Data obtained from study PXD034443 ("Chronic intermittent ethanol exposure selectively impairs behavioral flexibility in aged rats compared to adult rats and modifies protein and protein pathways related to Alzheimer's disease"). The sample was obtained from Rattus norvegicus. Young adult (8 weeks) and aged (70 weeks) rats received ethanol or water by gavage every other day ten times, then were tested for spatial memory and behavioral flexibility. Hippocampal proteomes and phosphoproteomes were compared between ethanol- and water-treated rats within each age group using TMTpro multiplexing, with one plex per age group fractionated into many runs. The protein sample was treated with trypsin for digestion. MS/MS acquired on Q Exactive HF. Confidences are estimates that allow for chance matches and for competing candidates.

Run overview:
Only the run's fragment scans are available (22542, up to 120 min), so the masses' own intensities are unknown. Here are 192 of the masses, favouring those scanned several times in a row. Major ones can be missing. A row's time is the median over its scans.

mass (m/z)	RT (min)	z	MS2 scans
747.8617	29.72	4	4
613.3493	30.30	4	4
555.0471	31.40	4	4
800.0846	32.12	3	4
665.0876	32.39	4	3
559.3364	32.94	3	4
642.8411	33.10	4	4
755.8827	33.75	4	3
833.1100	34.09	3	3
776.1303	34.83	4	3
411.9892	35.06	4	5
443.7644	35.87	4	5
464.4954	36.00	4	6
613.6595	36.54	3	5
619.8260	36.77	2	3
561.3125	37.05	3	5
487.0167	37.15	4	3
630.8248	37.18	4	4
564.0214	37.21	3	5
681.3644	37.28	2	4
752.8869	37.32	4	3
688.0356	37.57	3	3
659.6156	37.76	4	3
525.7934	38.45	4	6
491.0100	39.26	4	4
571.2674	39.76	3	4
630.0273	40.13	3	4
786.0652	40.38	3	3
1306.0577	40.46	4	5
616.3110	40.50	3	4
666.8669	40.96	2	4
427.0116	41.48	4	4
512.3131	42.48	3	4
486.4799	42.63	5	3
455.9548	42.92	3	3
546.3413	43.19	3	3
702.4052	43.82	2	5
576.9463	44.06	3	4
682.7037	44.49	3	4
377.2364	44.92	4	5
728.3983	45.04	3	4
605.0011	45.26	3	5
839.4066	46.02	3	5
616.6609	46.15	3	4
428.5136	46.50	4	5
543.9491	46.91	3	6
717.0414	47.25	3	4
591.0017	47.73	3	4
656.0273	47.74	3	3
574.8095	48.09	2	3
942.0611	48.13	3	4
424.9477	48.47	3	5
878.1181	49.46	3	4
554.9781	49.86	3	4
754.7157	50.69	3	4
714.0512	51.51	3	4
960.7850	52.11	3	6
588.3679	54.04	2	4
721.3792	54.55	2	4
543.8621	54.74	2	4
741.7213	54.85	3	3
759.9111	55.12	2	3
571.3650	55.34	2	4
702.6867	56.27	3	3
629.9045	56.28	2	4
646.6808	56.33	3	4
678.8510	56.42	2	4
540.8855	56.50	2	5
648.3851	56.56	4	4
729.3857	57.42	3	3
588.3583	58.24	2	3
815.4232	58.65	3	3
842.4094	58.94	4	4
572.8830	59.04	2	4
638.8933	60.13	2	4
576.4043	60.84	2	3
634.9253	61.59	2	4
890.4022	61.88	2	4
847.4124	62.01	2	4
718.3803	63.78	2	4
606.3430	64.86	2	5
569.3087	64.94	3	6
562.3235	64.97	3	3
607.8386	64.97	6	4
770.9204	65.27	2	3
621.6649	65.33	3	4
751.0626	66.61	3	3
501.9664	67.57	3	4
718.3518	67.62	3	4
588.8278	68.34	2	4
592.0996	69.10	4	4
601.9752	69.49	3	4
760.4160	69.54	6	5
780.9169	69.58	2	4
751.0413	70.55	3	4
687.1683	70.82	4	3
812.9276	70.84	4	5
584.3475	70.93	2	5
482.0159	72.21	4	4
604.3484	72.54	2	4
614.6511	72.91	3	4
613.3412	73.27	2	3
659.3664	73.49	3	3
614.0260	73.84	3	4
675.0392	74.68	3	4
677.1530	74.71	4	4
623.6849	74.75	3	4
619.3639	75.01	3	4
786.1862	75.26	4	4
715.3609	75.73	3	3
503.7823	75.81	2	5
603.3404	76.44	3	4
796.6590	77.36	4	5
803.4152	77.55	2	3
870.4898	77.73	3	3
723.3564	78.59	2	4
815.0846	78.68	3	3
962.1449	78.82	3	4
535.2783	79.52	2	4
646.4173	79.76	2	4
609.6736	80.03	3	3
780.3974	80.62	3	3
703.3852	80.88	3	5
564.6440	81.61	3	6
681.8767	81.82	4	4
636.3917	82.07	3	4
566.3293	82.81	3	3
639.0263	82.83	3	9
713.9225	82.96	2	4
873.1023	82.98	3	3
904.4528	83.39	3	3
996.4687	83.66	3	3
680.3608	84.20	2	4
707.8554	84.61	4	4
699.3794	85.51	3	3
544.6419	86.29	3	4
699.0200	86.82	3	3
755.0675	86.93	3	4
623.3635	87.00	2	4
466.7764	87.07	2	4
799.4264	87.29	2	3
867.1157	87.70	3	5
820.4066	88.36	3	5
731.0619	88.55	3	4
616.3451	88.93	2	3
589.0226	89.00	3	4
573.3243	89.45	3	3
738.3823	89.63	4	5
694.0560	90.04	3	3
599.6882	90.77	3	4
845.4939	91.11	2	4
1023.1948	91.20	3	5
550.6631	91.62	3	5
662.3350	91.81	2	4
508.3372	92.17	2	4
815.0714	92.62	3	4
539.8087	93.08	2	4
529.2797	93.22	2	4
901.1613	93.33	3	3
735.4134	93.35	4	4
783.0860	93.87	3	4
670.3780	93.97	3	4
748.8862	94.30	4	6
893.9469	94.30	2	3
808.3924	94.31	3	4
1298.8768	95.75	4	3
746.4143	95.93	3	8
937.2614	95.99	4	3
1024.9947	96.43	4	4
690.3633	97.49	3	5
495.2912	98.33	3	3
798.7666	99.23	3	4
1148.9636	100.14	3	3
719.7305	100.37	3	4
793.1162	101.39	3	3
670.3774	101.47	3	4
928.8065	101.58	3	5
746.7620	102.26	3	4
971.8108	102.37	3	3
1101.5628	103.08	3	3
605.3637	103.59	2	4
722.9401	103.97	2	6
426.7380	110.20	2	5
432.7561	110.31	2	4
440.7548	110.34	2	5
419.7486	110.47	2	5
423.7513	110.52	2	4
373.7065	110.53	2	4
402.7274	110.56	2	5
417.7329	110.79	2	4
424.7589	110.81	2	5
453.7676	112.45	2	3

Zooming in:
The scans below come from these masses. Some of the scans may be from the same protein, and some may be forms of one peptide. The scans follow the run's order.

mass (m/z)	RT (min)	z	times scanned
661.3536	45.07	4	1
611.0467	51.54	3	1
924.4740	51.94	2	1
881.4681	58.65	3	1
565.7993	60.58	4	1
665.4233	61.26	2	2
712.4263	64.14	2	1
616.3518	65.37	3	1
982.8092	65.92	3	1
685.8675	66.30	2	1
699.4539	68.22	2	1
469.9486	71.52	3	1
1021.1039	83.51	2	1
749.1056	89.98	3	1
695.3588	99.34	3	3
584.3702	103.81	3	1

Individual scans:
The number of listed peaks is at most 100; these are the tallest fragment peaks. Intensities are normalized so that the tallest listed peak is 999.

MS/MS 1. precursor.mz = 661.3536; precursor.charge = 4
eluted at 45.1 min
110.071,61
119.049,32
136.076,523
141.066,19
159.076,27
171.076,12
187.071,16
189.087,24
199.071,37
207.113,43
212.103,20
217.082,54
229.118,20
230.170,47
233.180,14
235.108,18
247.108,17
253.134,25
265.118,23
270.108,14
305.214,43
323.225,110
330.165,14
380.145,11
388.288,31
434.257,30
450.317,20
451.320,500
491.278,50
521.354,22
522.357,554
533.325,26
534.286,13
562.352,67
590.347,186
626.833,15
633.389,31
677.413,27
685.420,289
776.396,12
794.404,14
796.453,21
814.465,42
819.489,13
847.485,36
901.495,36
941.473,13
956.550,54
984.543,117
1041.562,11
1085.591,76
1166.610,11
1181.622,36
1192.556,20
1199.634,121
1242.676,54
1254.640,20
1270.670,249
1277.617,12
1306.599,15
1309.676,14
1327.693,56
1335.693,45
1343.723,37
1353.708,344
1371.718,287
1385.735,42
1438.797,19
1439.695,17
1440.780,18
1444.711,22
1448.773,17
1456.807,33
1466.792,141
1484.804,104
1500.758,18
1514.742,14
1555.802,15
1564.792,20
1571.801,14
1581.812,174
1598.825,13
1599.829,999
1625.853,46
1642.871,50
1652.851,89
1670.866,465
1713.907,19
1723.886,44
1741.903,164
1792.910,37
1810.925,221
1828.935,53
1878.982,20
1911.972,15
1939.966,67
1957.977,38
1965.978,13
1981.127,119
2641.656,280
Top candidate: [TMTpro]-VDQSLHTNATLDAASEYAK[TMTpro] [near certain]
Source protein: Neurolysin, mitochondrial (Nln, P42676)
Fragment matches: 1599.829 b12, 522.357 y2, 136.076 imm Y, 451.320 y1, 1670.866 b13, 1353.708 b10-H2O, 685.420 y3, 1371.718 b10, 1270.670 b9, 1810.925 b15-H2O, 1581.812 b12-H2O, 1741.903 b14, 1466.792 b11-H2O, 1199.634 b8, 984.543 b6, 1484.804 b11, 1652.851 b13-H2O, 1085.591 b7, 1939.966 b16-H2O, 110.071 imm H, 956.550 a6, 1242.676 a9, 217.082 int. SE, 1828.935 b15, 1642.871 a13, 1723.886 b14-H2O, 305.214 intact tag, 207.113 int. YA-CO, 814.465 y4, 1957.977 b16, 199.071 int. SE-H2O, 1343.723 a10, 901.495 y5, 1181.622 b8-H2O, 847.485 b5, 1456.807 a11, 159.076 int. AS, 189.087 int. SE-CO, 796.453 y4-H2O, 229.118 int. LD, 1713.907 a14, 141.066 int. AS-H2O, 235.108 int. YA, 187.071 int. DA, 626.833 b9-H2O++, 330.165 int. TLD, 819.489 a5, 380.145 int. SEY

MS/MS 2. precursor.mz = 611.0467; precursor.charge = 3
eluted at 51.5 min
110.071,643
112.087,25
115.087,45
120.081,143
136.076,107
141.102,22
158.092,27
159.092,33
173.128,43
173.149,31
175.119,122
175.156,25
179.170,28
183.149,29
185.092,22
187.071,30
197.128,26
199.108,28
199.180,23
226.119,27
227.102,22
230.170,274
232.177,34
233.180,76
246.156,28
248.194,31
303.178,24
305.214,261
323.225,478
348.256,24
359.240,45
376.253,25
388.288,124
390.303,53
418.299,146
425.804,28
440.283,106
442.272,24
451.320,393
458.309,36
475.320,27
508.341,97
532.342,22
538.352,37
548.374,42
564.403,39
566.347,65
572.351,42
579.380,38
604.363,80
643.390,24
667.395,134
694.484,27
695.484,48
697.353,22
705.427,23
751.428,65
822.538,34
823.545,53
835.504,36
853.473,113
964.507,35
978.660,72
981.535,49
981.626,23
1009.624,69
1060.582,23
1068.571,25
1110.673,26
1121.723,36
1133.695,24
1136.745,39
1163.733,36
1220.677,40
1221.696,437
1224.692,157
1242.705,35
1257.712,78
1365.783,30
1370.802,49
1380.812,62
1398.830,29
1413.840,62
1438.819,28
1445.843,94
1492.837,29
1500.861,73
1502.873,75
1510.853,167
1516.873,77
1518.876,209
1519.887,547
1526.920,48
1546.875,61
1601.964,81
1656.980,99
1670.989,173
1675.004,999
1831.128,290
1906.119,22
Top candidate: [TMTpro]-LK[TMTpro]QWTDK[TMTpro] [very likely]
Source protein: Dynamin-like GTPase OPA1, mitochondrial (Opa1, Q2TA68)
Fragment matches: 451.320 y1, 1831.128 parent, 305.214 intact tag, 418.299 b1, 667.395 y3, 853.473 y4, 978.660 b3, 566.347 y2, 1413.840 y6, 1380.812 b6, 390.303 a1, 981.535 y5, 964.507 y5-NH3, 159.092 imm W, 425.804 b2++

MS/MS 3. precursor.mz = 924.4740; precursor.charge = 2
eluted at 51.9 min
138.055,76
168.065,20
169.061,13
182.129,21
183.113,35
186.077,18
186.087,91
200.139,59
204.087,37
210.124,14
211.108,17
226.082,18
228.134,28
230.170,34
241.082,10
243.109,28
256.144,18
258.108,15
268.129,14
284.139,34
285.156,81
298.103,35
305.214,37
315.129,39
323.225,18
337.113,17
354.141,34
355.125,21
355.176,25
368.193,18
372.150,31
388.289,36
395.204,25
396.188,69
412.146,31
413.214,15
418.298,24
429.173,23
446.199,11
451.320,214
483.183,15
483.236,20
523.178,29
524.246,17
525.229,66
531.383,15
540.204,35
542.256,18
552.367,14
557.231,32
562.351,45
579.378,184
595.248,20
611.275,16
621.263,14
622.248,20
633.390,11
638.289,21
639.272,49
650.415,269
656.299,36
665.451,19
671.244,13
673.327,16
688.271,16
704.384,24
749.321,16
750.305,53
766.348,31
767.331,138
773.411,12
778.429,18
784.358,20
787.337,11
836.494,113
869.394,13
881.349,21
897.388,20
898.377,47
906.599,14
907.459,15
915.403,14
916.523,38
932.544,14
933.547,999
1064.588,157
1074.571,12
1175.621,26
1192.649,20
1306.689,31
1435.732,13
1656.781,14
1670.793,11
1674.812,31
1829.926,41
Top candidate: QVGQENQMPWAQK[TMTpro] [near certain]
Source protein: Maleylacetoacetate isomerase (Gstz1, P57113)
Fragment matches: 933.547 y5, 650.415 y3, 451.320 y1, 579.378 y2, 1064.588 y6, 767.331 b7-NH3, 836.494 y4, 186.087 int. GQ, 285.156 b3, 396.188 b4-NH3, 525.229 b5-NH3, 200.139 a2, 639.272 b6-NH3, 898.377 b8-NH3, 562.351 y2-NH3, 315.129 int. GQE, 916.523 y5-NH3, 305.214 intact tag, 656.299 b6, 284.139 int. PW, 354.141 int. QEN-H2O, 766.348 b7-H2O, 372.150 int. QEN, 1306.689 y8, 243.109 int. NQ, 228.134 b2, 1175.621 y7-NH3, 395.204 b4-H2O, 355.176 int. PWA, 429.173 int. GQEN, 638.289 b6-H2O, 784.358 b7, 897.388 b8-H2O, 483.236 int. PWAQ, 1192.649 y7, 542.256 b5, 256.144 int. PW-CO, 211.108 b2-NH3, 524.246 b5-H2O, 258.108 int. QE, 413.214 b4, 915.403 b8, 210.124 b2-H2O, 268.129 b3-NH3, 1435.732 y9, 633.390 y3-NH3

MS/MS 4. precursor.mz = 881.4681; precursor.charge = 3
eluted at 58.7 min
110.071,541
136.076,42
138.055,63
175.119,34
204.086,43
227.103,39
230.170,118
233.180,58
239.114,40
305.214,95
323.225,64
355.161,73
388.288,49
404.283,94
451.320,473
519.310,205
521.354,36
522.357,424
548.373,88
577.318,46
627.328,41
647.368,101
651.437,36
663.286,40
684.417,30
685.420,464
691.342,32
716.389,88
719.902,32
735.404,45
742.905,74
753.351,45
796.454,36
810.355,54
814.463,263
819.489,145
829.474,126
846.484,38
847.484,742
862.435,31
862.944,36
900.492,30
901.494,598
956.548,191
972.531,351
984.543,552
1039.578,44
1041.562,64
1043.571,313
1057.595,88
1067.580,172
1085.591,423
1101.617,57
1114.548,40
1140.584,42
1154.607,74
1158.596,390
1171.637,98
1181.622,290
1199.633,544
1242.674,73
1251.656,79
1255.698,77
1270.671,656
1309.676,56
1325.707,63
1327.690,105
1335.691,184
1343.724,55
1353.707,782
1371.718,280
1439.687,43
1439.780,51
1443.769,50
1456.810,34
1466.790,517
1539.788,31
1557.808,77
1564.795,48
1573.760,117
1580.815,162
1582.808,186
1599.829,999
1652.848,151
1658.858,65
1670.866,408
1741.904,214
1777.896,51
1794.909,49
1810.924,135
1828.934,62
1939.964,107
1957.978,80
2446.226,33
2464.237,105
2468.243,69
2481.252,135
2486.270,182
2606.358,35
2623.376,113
The same neutral mass as scan 1, in a different charge state, but 14 min later. Shared peaks include that scan's b14, b15, b16, y1, y2, y3, y4 and y5.
Top candidate: [TMTpro]-VDQSLHTNATLDAASEYAK[TMTpro] [near certain]
Source protein: Neurolysin, mitochondrial (Nln, P42676)
Fragment matches: 1599.829 b12, 1353.707 b10-H2O, 847.484 b5, 1270.671 b9, 901.494 y5, 984.543 b6, 1199.633 b8, 110.071 imm H, 1466.790 b11-H2O, 451.320 y1, 685.420 y3, 522.357 y2, 1085.591 b7, 1670.866 b13, 1158.596 y8, 972.531 y6, 1043.571 y7, 1181.622 b8-H2O, 1371.718 b10, 814.463 y4, 1741.904 b14, 519.310 b2, 956.548 a6, 1582.808 b12-NH3, 1067.580 b7-H2O, 1652.848 b13-H2O, 819.489 a5, 1810.924 b15-H2O, 829.474 b5-H2O, 1939.964 b16-H2O, 647.368 b3, 1171.637 a8, 305.214 intact tag, 404.283 b1, 716.389 b4-H2O, 1057.595 a7, 1957.978 b16, 1557.808 y12, 742.905 b11++, 1242.674 a9, 1658.858 y13, 1828.934 b15, 1343.724 a10, 1777.896 y14-H2O, 1443.769 y11, 1140.584 y8-H2O, 136.076 imm Y, 627.328 b9-NH3++, 239.114 int. HT, 862.944 b14-NH3++, 796.454 y4-H2O, 1539.788 y12-H2O

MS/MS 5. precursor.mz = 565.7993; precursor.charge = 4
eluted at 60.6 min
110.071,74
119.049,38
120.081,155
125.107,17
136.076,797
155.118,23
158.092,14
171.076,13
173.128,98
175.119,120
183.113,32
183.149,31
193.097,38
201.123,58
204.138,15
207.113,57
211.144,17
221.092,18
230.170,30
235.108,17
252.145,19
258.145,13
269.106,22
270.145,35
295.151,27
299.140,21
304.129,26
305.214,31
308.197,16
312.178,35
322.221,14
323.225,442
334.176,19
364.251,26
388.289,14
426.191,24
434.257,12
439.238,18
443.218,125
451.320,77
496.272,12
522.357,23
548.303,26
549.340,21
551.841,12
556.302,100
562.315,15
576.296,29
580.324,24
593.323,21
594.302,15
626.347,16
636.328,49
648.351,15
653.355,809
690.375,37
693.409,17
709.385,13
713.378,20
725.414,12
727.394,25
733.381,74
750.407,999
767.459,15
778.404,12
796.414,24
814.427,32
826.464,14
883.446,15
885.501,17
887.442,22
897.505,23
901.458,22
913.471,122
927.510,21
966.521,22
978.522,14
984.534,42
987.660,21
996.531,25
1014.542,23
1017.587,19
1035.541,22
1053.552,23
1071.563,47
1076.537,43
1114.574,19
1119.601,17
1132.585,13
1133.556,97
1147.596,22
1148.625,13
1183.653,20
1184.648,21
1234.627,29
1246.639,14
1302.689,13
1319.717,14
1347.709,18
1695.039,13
Top candidate: [TMTpro]-LSSFSTSLGYYPPIMHR [near certain]
Source protein: NADH-ubiquinone oxidoreductase chain 5 (Mt-nd5, P11661)
Fragment matches: 750.407 y6, 653.355 y5, 136.076 imm Y, 120.081 imm F, 443.218 y3, 913.471 y7, 175.119 y1, 556.302 y4, 173.128 int. SL-CO, 1133.556 y9, 733.381 y6-NH3, 110.071 imm H, 201.123 int. SL, 207.113 int. SF-CO, 636.328 y5-NH3, 1076.537 y8, 193.097 int. GY-CO, 312.178 y2, 270.145 y4-NH3++, 183.113 int. SL-H2O, 305.214 intact tag, 183.149 int. PI-CO, 576.296 int. PPIMH, 295.151 y2-NH3, 996.531 b7-H2O, 426.191 y3-NH3, 1014.542 b7, 269.106 int. MH, 1184.648 b9, 927.510 b6, 334.176 int. LGY, 221.092 int. GY, 439.238 int. PPIM, 1347.709 b10, 211.144 int. PI, 235.108 int. SF, 308.197 int. PPI, 1246.639 y10, 1319.717 a10, 826.464 b5, 158.092 y1-NH3, 258.145 int. SLG

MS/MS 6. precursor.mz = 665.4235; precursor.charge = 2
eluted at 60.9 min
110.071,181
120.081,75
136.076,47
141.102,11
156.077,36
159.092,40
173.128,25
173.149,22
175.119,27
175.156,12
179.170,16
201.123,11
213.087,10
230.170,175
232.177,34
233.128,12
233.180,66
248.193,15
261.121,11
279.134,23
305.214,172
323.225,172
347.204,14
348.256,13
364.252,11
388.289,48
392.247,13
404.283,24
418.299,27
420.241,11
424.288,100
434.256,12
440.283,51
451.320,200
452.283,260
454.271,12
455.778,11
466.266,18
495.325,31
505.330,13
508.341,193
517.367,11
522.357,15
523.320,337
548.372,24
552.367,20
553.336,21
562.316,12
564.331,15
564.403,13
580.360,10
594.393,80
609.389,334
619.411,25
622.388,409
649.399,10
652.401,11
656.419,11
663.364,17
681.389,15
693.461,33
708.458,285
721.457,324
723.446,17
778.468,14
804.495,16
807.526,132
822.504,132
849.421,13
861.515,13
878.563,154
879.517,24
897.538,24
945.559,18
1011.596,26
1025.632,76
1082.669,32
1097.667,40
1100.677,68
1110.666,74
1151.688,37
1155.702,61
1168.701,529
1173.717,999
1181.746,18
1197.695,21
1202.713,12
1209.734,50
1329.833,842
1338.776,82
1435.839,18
Top candidate: [TMTpro]-FAVVTGK[TMTpro] [near certain]
Source protein: Dynamin-like GTPase OPA1, mitochondrial (Opa1, Q2TA68)
Fragment matches: 1329.833 parent, 622.388 b3, 523.320 b2, 609.389 y3, 721.457 b4, 708.458 y4, 452.283 b1, 451.320 y1, 508.341 y2, 305.214 intact tag, 878.563 y6, 822.504 b5, 807.526 y5, 424.288 a1, 594.393 a3, 120.081 imm F, 693.461 a4, 495.325 a2, 804.495 b5-H2O, 861.515 b6-H2O, 656.419 parent-H2O++

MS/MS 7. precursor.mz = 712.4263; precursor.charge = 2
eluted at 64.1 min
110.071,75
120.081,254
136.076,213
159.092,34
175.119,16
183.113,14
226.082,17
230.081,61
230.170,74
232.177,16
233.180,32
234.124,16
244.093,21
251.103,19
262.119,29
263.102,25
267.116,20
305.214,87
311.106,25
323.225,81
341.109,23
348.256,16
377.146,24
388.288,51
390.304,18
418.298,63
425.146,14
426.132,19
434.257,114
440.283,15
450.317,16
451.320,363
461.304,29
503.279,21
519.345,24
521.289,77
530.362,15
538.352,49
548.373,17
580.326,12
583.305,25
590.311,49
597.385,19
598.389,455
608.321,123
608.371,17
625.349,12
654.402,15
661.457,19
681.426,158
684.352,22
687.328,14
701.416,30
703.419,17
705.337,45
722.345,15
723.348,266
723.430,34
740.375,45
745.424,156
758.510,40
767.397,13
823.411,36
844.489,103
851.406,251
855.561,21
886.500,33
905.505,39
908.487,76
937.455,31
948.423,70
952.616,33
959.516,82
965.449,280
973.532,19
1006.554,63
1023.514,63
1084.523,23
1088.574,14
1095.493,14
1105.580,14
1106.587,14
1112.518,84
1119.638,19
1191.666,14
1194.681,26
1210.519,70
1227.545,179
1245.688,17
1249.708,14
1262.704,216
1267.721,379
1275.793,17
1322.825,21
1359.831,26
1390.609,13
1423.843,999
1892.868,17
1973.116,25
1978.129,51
Top candidate: [TMTpro]-LTGFYSK[TMTpro] [toss-up]
Source protein: NADH-ubiquinone oxidoreductase chain 5 (Mt-nd5, P11661), if the peptide is right
Fragment matches: 1423.843 parent, 451.320 y1, 120.081 imm F, 136.076 imm Y, 305.214 intact tag, 418.298 b1, 1006.554 y6, 538.352 y2, 905.505 y5, 723.430 b4, 886.500 b5, 701.416 y3, 519.345 b2, 973.532 b6, 390.304 a1, 548.373 a3, 703.419 parent-H2O++

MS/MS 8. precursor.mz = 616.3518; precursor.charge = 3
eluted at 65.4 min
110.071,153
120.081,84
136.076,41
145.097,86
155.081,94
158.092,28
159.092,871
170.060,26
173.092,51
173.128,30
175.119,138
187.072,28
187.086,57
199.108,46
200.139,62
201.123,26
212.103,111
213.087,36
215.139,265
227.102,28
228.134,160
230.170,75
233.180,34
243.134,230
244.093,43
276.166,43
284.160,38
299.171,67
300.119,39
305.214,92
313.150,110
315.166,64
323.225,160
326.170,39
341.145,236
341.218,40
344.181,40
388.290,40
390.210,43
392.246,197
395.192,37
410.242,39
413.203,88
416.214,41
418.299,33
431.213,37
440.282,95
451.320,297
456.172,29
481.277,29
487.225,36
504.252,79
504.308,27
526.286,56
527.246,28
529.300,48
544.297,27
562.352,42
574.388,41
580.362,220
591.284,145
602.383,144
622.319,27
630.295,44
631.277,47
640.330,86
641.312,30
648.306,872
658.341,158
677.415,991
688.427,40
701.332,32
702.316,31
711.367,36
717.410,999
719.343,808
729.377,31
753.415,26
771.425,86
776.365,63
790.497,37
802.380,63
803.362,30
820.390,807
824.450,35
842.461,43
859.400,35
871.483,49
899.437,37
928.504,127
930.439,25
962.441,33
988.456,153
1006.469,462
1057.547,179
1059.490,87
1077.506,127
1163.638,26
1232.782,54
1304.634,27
Top candidate: [TMTpro]-SPLDPGGELPEK[TMTpro] [near certain]
Source protein: Calmodulin-regulated spectrin-associated protein 1 (Camsap1, D3Z8E6)
Fragment matches: 717.410 b4, 677.415 y3, 451.320 y1, 341.145 int. PGGE, 580.362 y2, 392.246 b1, 1057.547 b8, 602.383 b3, 928.504 b7, 212.103 int. PGG, 305.214 intact tag, 871.483 b6, 244.093 int. GGE, 562.352 y2-H2O, 574.388 a3, 326.170 int. PLD, 790.497 y4

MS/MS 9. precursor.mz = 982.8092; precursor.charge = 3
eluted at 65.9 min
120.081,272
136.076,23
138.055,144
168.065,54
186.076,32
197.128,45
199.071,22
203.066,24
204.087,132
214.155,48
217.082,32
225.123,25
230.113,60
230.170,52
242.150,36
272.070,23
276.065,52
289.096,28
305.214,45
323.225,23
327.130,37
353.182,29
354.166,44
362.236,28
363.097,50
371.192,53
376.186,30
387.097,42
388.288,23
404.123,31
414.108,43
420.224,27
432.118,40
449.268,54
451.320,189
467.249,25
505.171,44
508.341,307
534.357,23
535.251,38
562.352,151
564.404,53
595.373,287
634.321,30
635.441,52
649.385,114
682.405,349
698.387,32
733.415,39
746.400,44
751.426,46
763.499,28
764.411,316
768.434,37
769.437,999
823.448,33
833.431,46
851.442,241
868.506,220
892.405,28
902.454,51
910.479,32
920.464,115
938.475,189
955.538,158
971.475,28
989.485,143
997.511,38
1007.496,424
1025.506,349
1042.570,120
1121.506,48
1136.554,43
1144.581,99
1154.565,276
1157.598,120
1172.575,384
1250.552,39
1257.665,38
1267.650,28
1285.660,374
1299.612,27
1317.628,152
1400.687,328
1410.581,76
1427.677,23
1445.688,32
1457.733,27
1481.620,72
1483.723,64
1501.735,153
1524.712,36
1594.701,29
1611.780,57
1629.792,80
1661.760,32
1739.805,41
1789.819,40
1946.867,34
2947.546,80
Top candidate: [TMTpro]-GSLSDSSSFLDTQC[Carbamidomethyl]DSSVSSSGK[TMTpro] [near certain]
Source protein: Kirre like nephrin family adhesion molecule 3 (Kirrel3, A0A8I5ZQV3)
Fragment matches: 769.437 y5, 1007.496 b8-H2O, 1172.575 b9, 1285.660 b10, 682.405 y4, 1025.506 b8, 1400.687 b11, 764.411 b5, 508.341 y2, 595.373 y3, 1154.565 b9-H2O, 120.081 imm F, 851.442 b6, 868.506 y6, 938.475 b7, 451.320 y1, 955.538 y7, 1501.735 b12, 1317.628 y10, 562.352 b3, 1042.570 y8, 1157.598 y9, 920.464 b7-H2O, 649.385 b4, 1144.581 a9, 1629.792 b13, 1483.723 b12-H2O, 230.113 int. TQ, 1611.780 b13-H2O, 449.268 b2, 276.065 int. C[Carbamidomethyl]D, 363.097 int. C[Carbamidomethyl]DS, 751.426 y5-H2O, 833.431 b6-H2O, 305.214 intact tag, 505.171 int. DTQC[Carbamidomethyl], 746.400 b5-H2O, 1789.819 b14, 997.511 a8, 1257.665 a10, 823.448 a6, 1445.688 y11, 217.082 int. DT, 1661.760 y13, 910.479 a7, 404.123 int. QC[Carbamidomethyl]D, 376.186 int. FLD, 1267.650 b10-H2O, 362.236 b1, 289.096 int. QC[Carbamidomethyl], 1299.612 y10-H2O, 203.066 int. SD, 1427.677 y11-H2O, 534.357 a3, 199.071 int. DT-H2O

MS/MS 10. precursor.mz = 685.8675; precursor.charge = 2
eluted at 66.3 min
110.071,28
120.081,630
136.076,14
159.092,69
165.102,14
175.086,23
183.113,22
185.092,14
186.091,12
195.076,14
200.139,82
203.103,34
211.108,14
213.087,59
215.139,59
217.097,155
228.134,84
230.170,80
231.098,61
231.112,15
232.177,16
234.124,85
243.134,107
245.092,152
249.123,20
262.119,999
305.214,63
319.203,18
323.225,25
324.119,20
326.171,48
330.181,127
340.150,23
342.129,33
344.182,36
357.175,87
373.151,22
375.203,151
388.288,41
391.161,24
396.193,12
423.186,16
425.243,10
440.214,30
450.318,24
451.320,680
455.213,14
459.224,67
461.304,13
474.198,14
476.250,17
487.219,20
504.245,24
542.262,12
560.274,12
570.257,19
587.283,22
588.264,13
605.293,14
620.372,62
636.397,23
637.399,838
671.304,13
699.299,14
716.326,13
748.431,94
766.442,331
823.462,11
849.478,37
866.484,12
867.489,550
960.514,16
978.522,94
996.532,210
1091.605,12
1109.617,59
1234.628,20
Top candidate: FNLETEWK[TMTpro] [near certain]
Source protein: Dynamin-like GTPase OPA1, mitochondrial (Opa1, Q2TA68)
Fragment matches: 262.119 b2, 637.399 y2, 451.320 y1, 120.081 imm F, 867.489 y4, 766.442 y3, 996.532 y5, 245.092 b2-NH3, 375.203 b3, 243.134 int. LE, 748.431 y3-H2O, 978.522 y5-H2O, 357.175 int. NLE, 234.124 a2, 228.134 int. NL, 200.139 int. NL-CO, 159.092 imm W, 305.214 intact tag, 620.372 y2-NH3, 231.098 int. ET, 215.139 int. LE-CO, 213.087 int. ET-H2O, 1109.617 y6, 326.171 int. LET-H2O, 849.478 y4-H2O, 344.182 int. LET, 203.103 int. ET-CO, 504.245 b4, 587.283 b5-H2O, 487.219 b4-NH3, 476.250 a4, 605.293 b5, 588.264 b5-NH3, 716.326 b6-H2O, 1091.605 y6-H2O, 425.243 y4-H2O++

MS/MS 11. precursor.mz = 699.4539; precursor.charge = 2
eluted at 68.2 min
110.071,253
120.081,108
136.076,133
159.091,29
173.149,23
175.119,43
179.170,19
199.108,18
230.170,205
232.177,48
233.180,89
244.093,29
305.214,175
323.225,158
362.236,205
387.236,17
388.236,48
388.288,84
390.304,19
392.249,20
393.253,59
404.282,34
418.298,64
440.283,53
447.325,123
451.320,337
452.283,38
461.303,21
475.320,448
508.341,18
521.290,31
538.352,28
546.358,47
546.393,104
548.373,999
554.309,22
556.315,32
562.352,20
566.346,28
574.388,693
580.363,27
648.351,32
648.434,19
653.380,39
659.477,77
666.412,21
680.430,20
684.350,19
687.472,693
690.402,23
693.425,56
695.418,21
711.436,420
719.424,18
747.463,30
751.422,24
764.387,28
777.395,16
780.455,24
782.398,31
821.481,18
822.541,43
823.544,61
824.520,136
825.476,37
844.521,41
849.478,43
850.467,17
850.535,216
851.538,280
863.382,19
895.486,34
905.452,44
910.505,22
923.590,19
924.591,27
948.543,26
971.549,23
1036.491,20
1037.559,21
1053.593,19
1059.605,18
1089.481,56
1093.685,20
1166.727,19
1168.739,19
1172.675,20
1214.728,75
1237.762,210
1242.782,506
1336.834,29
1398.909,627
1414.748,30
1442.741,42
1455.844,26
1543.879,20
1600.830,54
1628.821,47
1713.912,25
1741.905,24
Top candidate: [TMTpro]-GLVLYPK[TMTpro] [very likely]; else [TMTpro]-GLVIYPK[TMTpro] [long shot]
The sequence fits with Ile and with Leu.
Source protein: Adenylosuccinate lyase (Adsl, A6HSY1)
Fragment matches for the leading candidate: 548.373 y2, 574.388 b3, 687.472 b4, 475.320 b2, 711.436 y3, 451.320 y1, 850.535 b5, 362.236 b1, 305.214 intact tag, 824.520 y4, 136.076 imm Y, 447.325 a2, 546.393 a3, 659.477 a4, 693.425 y3-H2O, 822.541 a5, 923.590 y5

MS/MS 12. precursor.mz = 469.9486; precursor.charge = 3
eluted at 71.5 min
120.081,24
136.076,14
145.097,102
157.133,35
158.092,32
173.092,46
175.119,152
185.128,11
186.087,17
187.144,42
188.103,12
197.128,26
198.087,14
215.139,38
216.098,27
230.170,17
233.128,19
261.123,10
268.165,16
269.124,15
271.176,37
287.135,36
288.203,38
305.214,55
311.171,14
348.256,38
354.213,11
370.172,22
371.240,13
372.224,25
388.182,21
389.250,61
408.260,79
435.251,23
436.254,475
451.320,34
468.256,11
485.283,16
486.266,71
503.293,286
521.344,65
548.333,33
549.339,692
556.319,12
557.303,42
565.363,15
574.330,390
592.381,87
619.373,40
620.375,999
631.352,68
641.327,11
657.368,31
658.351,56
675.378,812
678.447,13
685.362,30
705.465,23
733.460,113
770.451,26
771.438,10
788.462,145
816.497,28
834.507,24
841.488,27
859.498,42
Top candidate: [TMTpro]-MLAITANTLR [near certain]
Source protein: Dynamin-like GTPase OPA1, mitochondrial (Opa1, Q2TA68)
Fragment matches: 620.375 b3, 675.378 y6, 549.339 b2, 436.254 b1, 574.330 y5, 503.293 y4, 175.119 y1, 788.462 y7, 733.460 b4, 145.097 int. TA-CO, 592.381 a3, 408.260 a1, 486.266 y4-NH3, 521.344 a2, 389.250 y3, 658.351 y6-NH3, 305.214 intact tag, 173.092 int. TA, 859.498 y8, 557.303 y5-NH3, 187.144 int. IT-CO, 288.203 y2, 215.139 int. IT, 271.176 y2-NH3, 287.135 int. TAN, 157.133 int. LA-CO, 158.092 y1-NH3, 657.368 y6-H2O, 816.497 b5-H2O, 841.488 y8-H2O, 216.098 int. NT, 770.451 y7-H2O, 197.128 int. IT-H2O, 372.224 y3-NH3, 834.507 b5, 705.465 a4, 388.182 int. TANT, 186.087 int. AN, 485.283 y4-H2O, 269.124 int. TAN-H2O, 198.087 int. NT-H2O, 371.240 y3-H2O, 188.103 int. NT-CO, 556.319 y5-H2O, 185.128 int. LA, 771.438 y7-NH3

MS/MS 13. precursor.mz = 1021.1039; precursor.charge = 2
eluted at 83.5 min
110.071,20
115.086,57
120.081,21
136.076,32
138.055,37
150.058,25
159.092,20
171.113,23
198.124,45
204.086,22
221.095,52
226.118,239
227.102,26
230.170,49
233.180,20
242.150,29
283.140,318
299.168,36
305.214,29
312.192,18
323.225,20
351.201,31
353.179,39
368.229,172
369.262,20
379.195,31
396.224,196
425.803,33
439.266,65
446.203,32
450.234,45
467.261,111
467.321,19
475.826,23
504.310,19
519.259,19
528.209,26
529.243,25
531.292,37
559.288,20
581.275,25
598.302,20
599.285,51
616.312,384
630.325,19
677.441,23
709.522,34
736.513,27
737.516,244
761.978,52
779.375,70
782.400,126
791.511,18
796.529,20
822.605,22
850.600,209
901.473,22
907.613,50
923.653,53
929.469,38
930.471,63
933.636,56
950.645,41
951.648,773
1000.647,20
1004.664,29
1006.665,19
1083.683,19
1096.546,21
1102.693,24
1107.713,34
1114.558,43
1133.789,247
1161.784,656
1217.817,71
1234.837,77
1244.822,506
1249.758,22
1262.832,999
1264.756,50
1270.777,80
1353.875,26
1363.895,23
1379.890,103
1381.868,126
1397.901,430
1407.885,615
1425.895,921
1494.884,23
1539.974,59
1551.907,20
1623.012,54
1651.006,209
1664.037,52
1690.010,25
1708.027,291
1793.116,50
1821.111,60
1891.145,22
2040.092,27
Top candidate: [TMTpro]-K[TMTpro]LTPITYPQGLAM [near certain]
Source protein: Ras-related C3 botulinum toxin substrate 1 (Rac1, Q6RUV5)
Fragment matches: 1262.832 b6, 1425.895 b7, 951.648 b3, 1161.784 b5, 1407.885 b7-H2O, 1244.822 b6-H2O, 1397.901 a7, 616.312 y6, 283.140 int. PQG, 1708.027 b10, 1133.789 a5, 737.516 b1, 226.118 int. PQ, 850.600 b2, 1651.006 b9, 396.224 int. PQGL, 467.261 int. PQGLA, 1234.837 a6, 779.375 y7, 1821.111 b11, 933.636 b3-H2O, 1623.012 a9, 923.653 a3, 221.095 y2, 761.978 b8++, 599.285 y6-NH3, 1793.116 a11, 198.124 int. PQ-CO, 709.522 a1, 446.203 int. YPQG, 136.076 imm Y, 305.214 intact tag, 242.150 int. GLA, 150.058 y1, 1690.010 b10-H2O, 171.113 int. GL, 822.605 a2, 519.259 y5, 312.192 int. LTP

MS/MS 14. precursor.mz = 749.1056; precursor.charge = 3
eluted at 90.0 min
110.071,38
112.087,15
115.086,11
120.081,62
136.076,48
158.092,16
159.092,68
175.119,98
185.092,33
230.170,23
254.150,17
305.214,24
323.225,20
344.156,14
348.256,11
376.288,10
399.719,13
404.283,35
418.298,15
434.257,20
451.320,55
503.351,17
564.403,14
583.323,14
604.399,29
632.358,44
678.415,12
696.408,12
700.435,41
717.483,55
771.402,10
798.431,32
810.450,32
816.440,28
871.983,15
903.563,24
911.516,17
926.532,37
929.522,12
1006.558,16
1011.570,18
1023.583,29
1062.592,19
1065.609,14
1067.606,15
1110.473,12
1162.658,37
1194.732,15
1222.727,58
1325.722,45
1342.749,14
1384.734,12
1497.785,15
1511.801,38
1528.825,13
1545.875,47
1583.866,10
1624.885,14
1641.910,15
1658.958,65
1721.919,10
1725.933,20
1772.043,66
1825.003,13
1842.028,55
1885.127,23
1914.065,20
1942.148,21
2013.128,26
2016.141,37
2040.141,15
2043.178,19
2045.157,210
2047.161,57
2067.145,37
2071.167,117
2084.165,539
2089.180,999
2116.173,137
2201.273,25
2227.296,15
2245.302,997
Top candidate: [TMTpro]-VVTLWYRPPELLLGER [near certain]
Source protein: Cyclin-dependent kinase 9 (Cdk9, Q641Z4)
Fragment matches: 2245.302 parent, 175.119 y1, 159.092 imm W, 1772.043 b12, 1658.958 b11, 1222.727 b7, 1842.028 y15, 717.483 b4, 136.076 imm Y, 1545.875 b10, 1325.722 y11-NH3, 700.435 y6, 1511.801 y12-NH3, 926.532 y8, 1162.658 y10-NH3, 404.283 b1, 604.399 b3, 1023.583 y9, 903.563 b5, 305.214 intact tag, 1885.127 b13, 1942.148 b14, 1725.933 y14-NH3, 503.351 b2, 158.092 y1-NH3, 1006.558 y9-NH3, 112.087 imm R-NH3, 1194.732 a7, 1641.910 y13, 871.983 y14++, 1342.749 y11, 344.156 y3-NH3, 1624.885 y13-NH3, 1528.825 y12, 1825.003 y15-NH3, 376.288 a1

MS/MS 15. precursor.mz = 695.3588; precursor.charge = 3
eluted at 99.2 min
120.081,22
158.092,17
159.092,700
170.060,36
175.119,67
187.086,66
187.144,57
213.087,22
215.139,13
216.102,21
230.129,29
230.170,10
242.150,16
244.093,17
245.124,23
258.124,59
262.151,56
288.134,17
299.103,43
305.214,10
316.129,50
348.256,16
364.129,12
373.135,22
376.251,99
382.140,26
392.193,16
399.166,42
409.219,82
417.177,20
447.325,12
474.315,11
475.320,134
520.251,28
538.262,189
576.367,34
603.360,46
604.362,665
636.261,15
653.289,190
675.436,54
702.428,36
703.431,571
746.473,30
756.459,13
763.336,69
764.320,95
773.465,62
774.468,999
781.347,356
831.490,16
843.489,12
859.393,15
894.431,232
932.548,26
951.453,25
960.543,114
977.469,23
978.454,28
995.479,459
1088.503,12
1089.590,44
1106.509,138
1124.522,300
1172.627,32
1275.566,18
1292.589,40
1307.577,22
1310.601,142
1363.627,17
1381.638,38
Top candidate: [TMTpro]-AVEVAWETLQDEFSR [near certain]
Source protein: Dynamin-like GTPase OPA1, mitochondrial (Opa1, Q2TA68)
Fragment matches: 774.468 b5, 159.092 imm W, 604.362 b3, 703.431 b4, 995.479 y8, 781.347 y6, 1124.522 y9, 894.431 y7, 653.289 y5, 538.262 y4, 1310.601 y10, 1106.509 y9-H2O, 475.320 b2, 960.543 b6, 376.251 b1, 764.320 y6-NH3, 409.219 y3, 763.336 y6-H2O, 175.119 y1, 258.124 int. AW, 187.144 int. TL-CO, 262.151 y2, 675.436 a4, 316.129 int. WE, 1089.590 b7, 399.166 int. WET-H2O, 1292.589 y10-H2O, 1381.638 y11, 576.367 a3, 1172.627 b8-H2O, 746.473 a5, 230.129 int. AW-CO, 978.454 y8-NH3, 520.251 y4-H2O, 932.548 a6, 977.469 y8-H2O, 245.124 y2-NH3, 120.081 imm F, 373.135 int. QDE, 417.177 int. WET, 288.134 int. WE-CO, 244.093 int. QD, 1363.627 y11-H2O, 158.092 y1-NH3, 348.256 a1, 392.193 y3-NH3, 242.150 int. LQ, 636.261 y5-NH3, 215.139 int. TL, 756.459 b5-H2O, 447.325 a2, 305.214 intact tag

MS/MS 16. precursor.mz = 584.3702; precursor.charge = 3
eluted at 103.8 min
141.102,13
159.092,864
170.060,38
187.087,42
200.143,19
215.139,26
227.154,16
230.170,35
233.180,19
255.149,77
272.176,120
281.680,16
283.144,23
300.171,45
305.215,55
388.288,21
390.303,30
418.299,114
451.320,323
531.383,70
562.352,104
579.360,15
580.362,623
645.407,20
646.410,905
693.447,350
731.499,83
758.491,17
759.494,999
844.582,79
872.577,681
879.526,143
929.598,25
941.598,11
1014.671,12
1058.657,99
Top candidate: [TMTpro]-LLDLIWLEK[TMTpro] [near certain]
Source protein: NADH-ubiquinone oxidoreductase chain 5 (Mt-nd5, P11661)
Fragment matches: 759.494 b4, 646.410 b3, 159.092 imm W, 872.577 b5, 580.362 y2, 693.447 y3, 451.320 y1, 879.526 y4, 272.176 int. IW-CO, 418.299 b1, 562.352 y2-H2O, 1058.657 b6, 731.499 a4, 844.582 a5, 531.383 b2, 305.215 intact tag, 300.171 int. IW, 390.303 a1, 281.680 y2-H2O++

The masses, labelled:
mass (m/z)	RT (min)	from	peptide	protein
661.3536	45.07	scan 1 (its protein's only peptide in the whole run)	[TMTpro]-VDQSLHTNATLDAASEYAK[TMTpro]	Nln (rests on one peptide)
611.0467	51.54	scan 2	[TMTpro]-LK[TMTpro]QWTDK[TMTpro]	Opa1
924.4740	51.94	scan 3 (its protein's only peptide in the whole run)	QVGQENQMPWAQK[TMTpro]	Gstz1 (rests on one peptide)
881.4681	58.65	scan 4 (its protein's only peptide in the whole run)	[TMTpro]-VDQSLHTNATLDAASEYAK[TMTpro]	Nln (rests on one peptide)
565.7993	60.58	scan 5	[TMTpro]-LSSFSTSLGYYPPIMHR	Mt-nd5
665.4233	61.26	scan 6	[TMTpro]-FAVVTGK[TMTpro]	Opa1
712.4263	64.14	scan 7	[TMTpro]-LTGFYSK[TMTpro] (only a guess)	Mt-nd5, if the peptide is right
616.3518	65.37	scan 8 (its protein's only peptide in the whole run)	[TMTpro]-SPLDPGGELPEK[TMTpro]	Camsap1 (rests on one peptide)
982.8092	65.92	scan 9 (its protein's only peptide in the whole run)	[TMTpro]-GSLSDSSSFLDTQC[Carbamidomethyl]DSSVSSSGK[TMTpro]	Kirrel3 (rests on one peptide)
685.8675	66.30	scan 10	FNLETEWK[TMTpro]	Opa1
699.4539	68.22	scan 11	[TMTpro]-GLVLYPK[TMTpro]	Adsl
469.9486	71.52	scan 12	[TMTpro]-MLAITANTLR	Opa1
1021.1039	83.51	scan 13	[TMTpro]-K[TMTpro]LTPITYPQGLAM	Rac1
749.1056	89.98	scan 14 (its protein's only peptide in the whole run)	[TMTpro]-VVTLWYRPPELLLGER	Cdk9 (rests on one peptide)
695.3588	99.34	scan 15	[TMTpro]-AVEVAWETLQDEFSR	Opa1
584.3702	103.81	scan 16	[TMTpro]-LLDLIWLEK[TMTpro]	Mt-nd5

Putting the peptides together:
- Scans 2, 6, 10, 12 and 15: 5 peptides of Dynamin-like GTPase OPA1, mitochondrial (Opa1, Q2TA68). These scans cover residues 499-505, 572-579, 657-663, 669-683 and 886-895 of its 960 residues.
- Scans 5 and 16: 2 peptides of NADH-ubiquinone oxidoreductase chain 5 (Mt-nd5, P11661). These scans cover residues 518-534 and 551-559 of its 609 residues. Scan 7 may belong here too.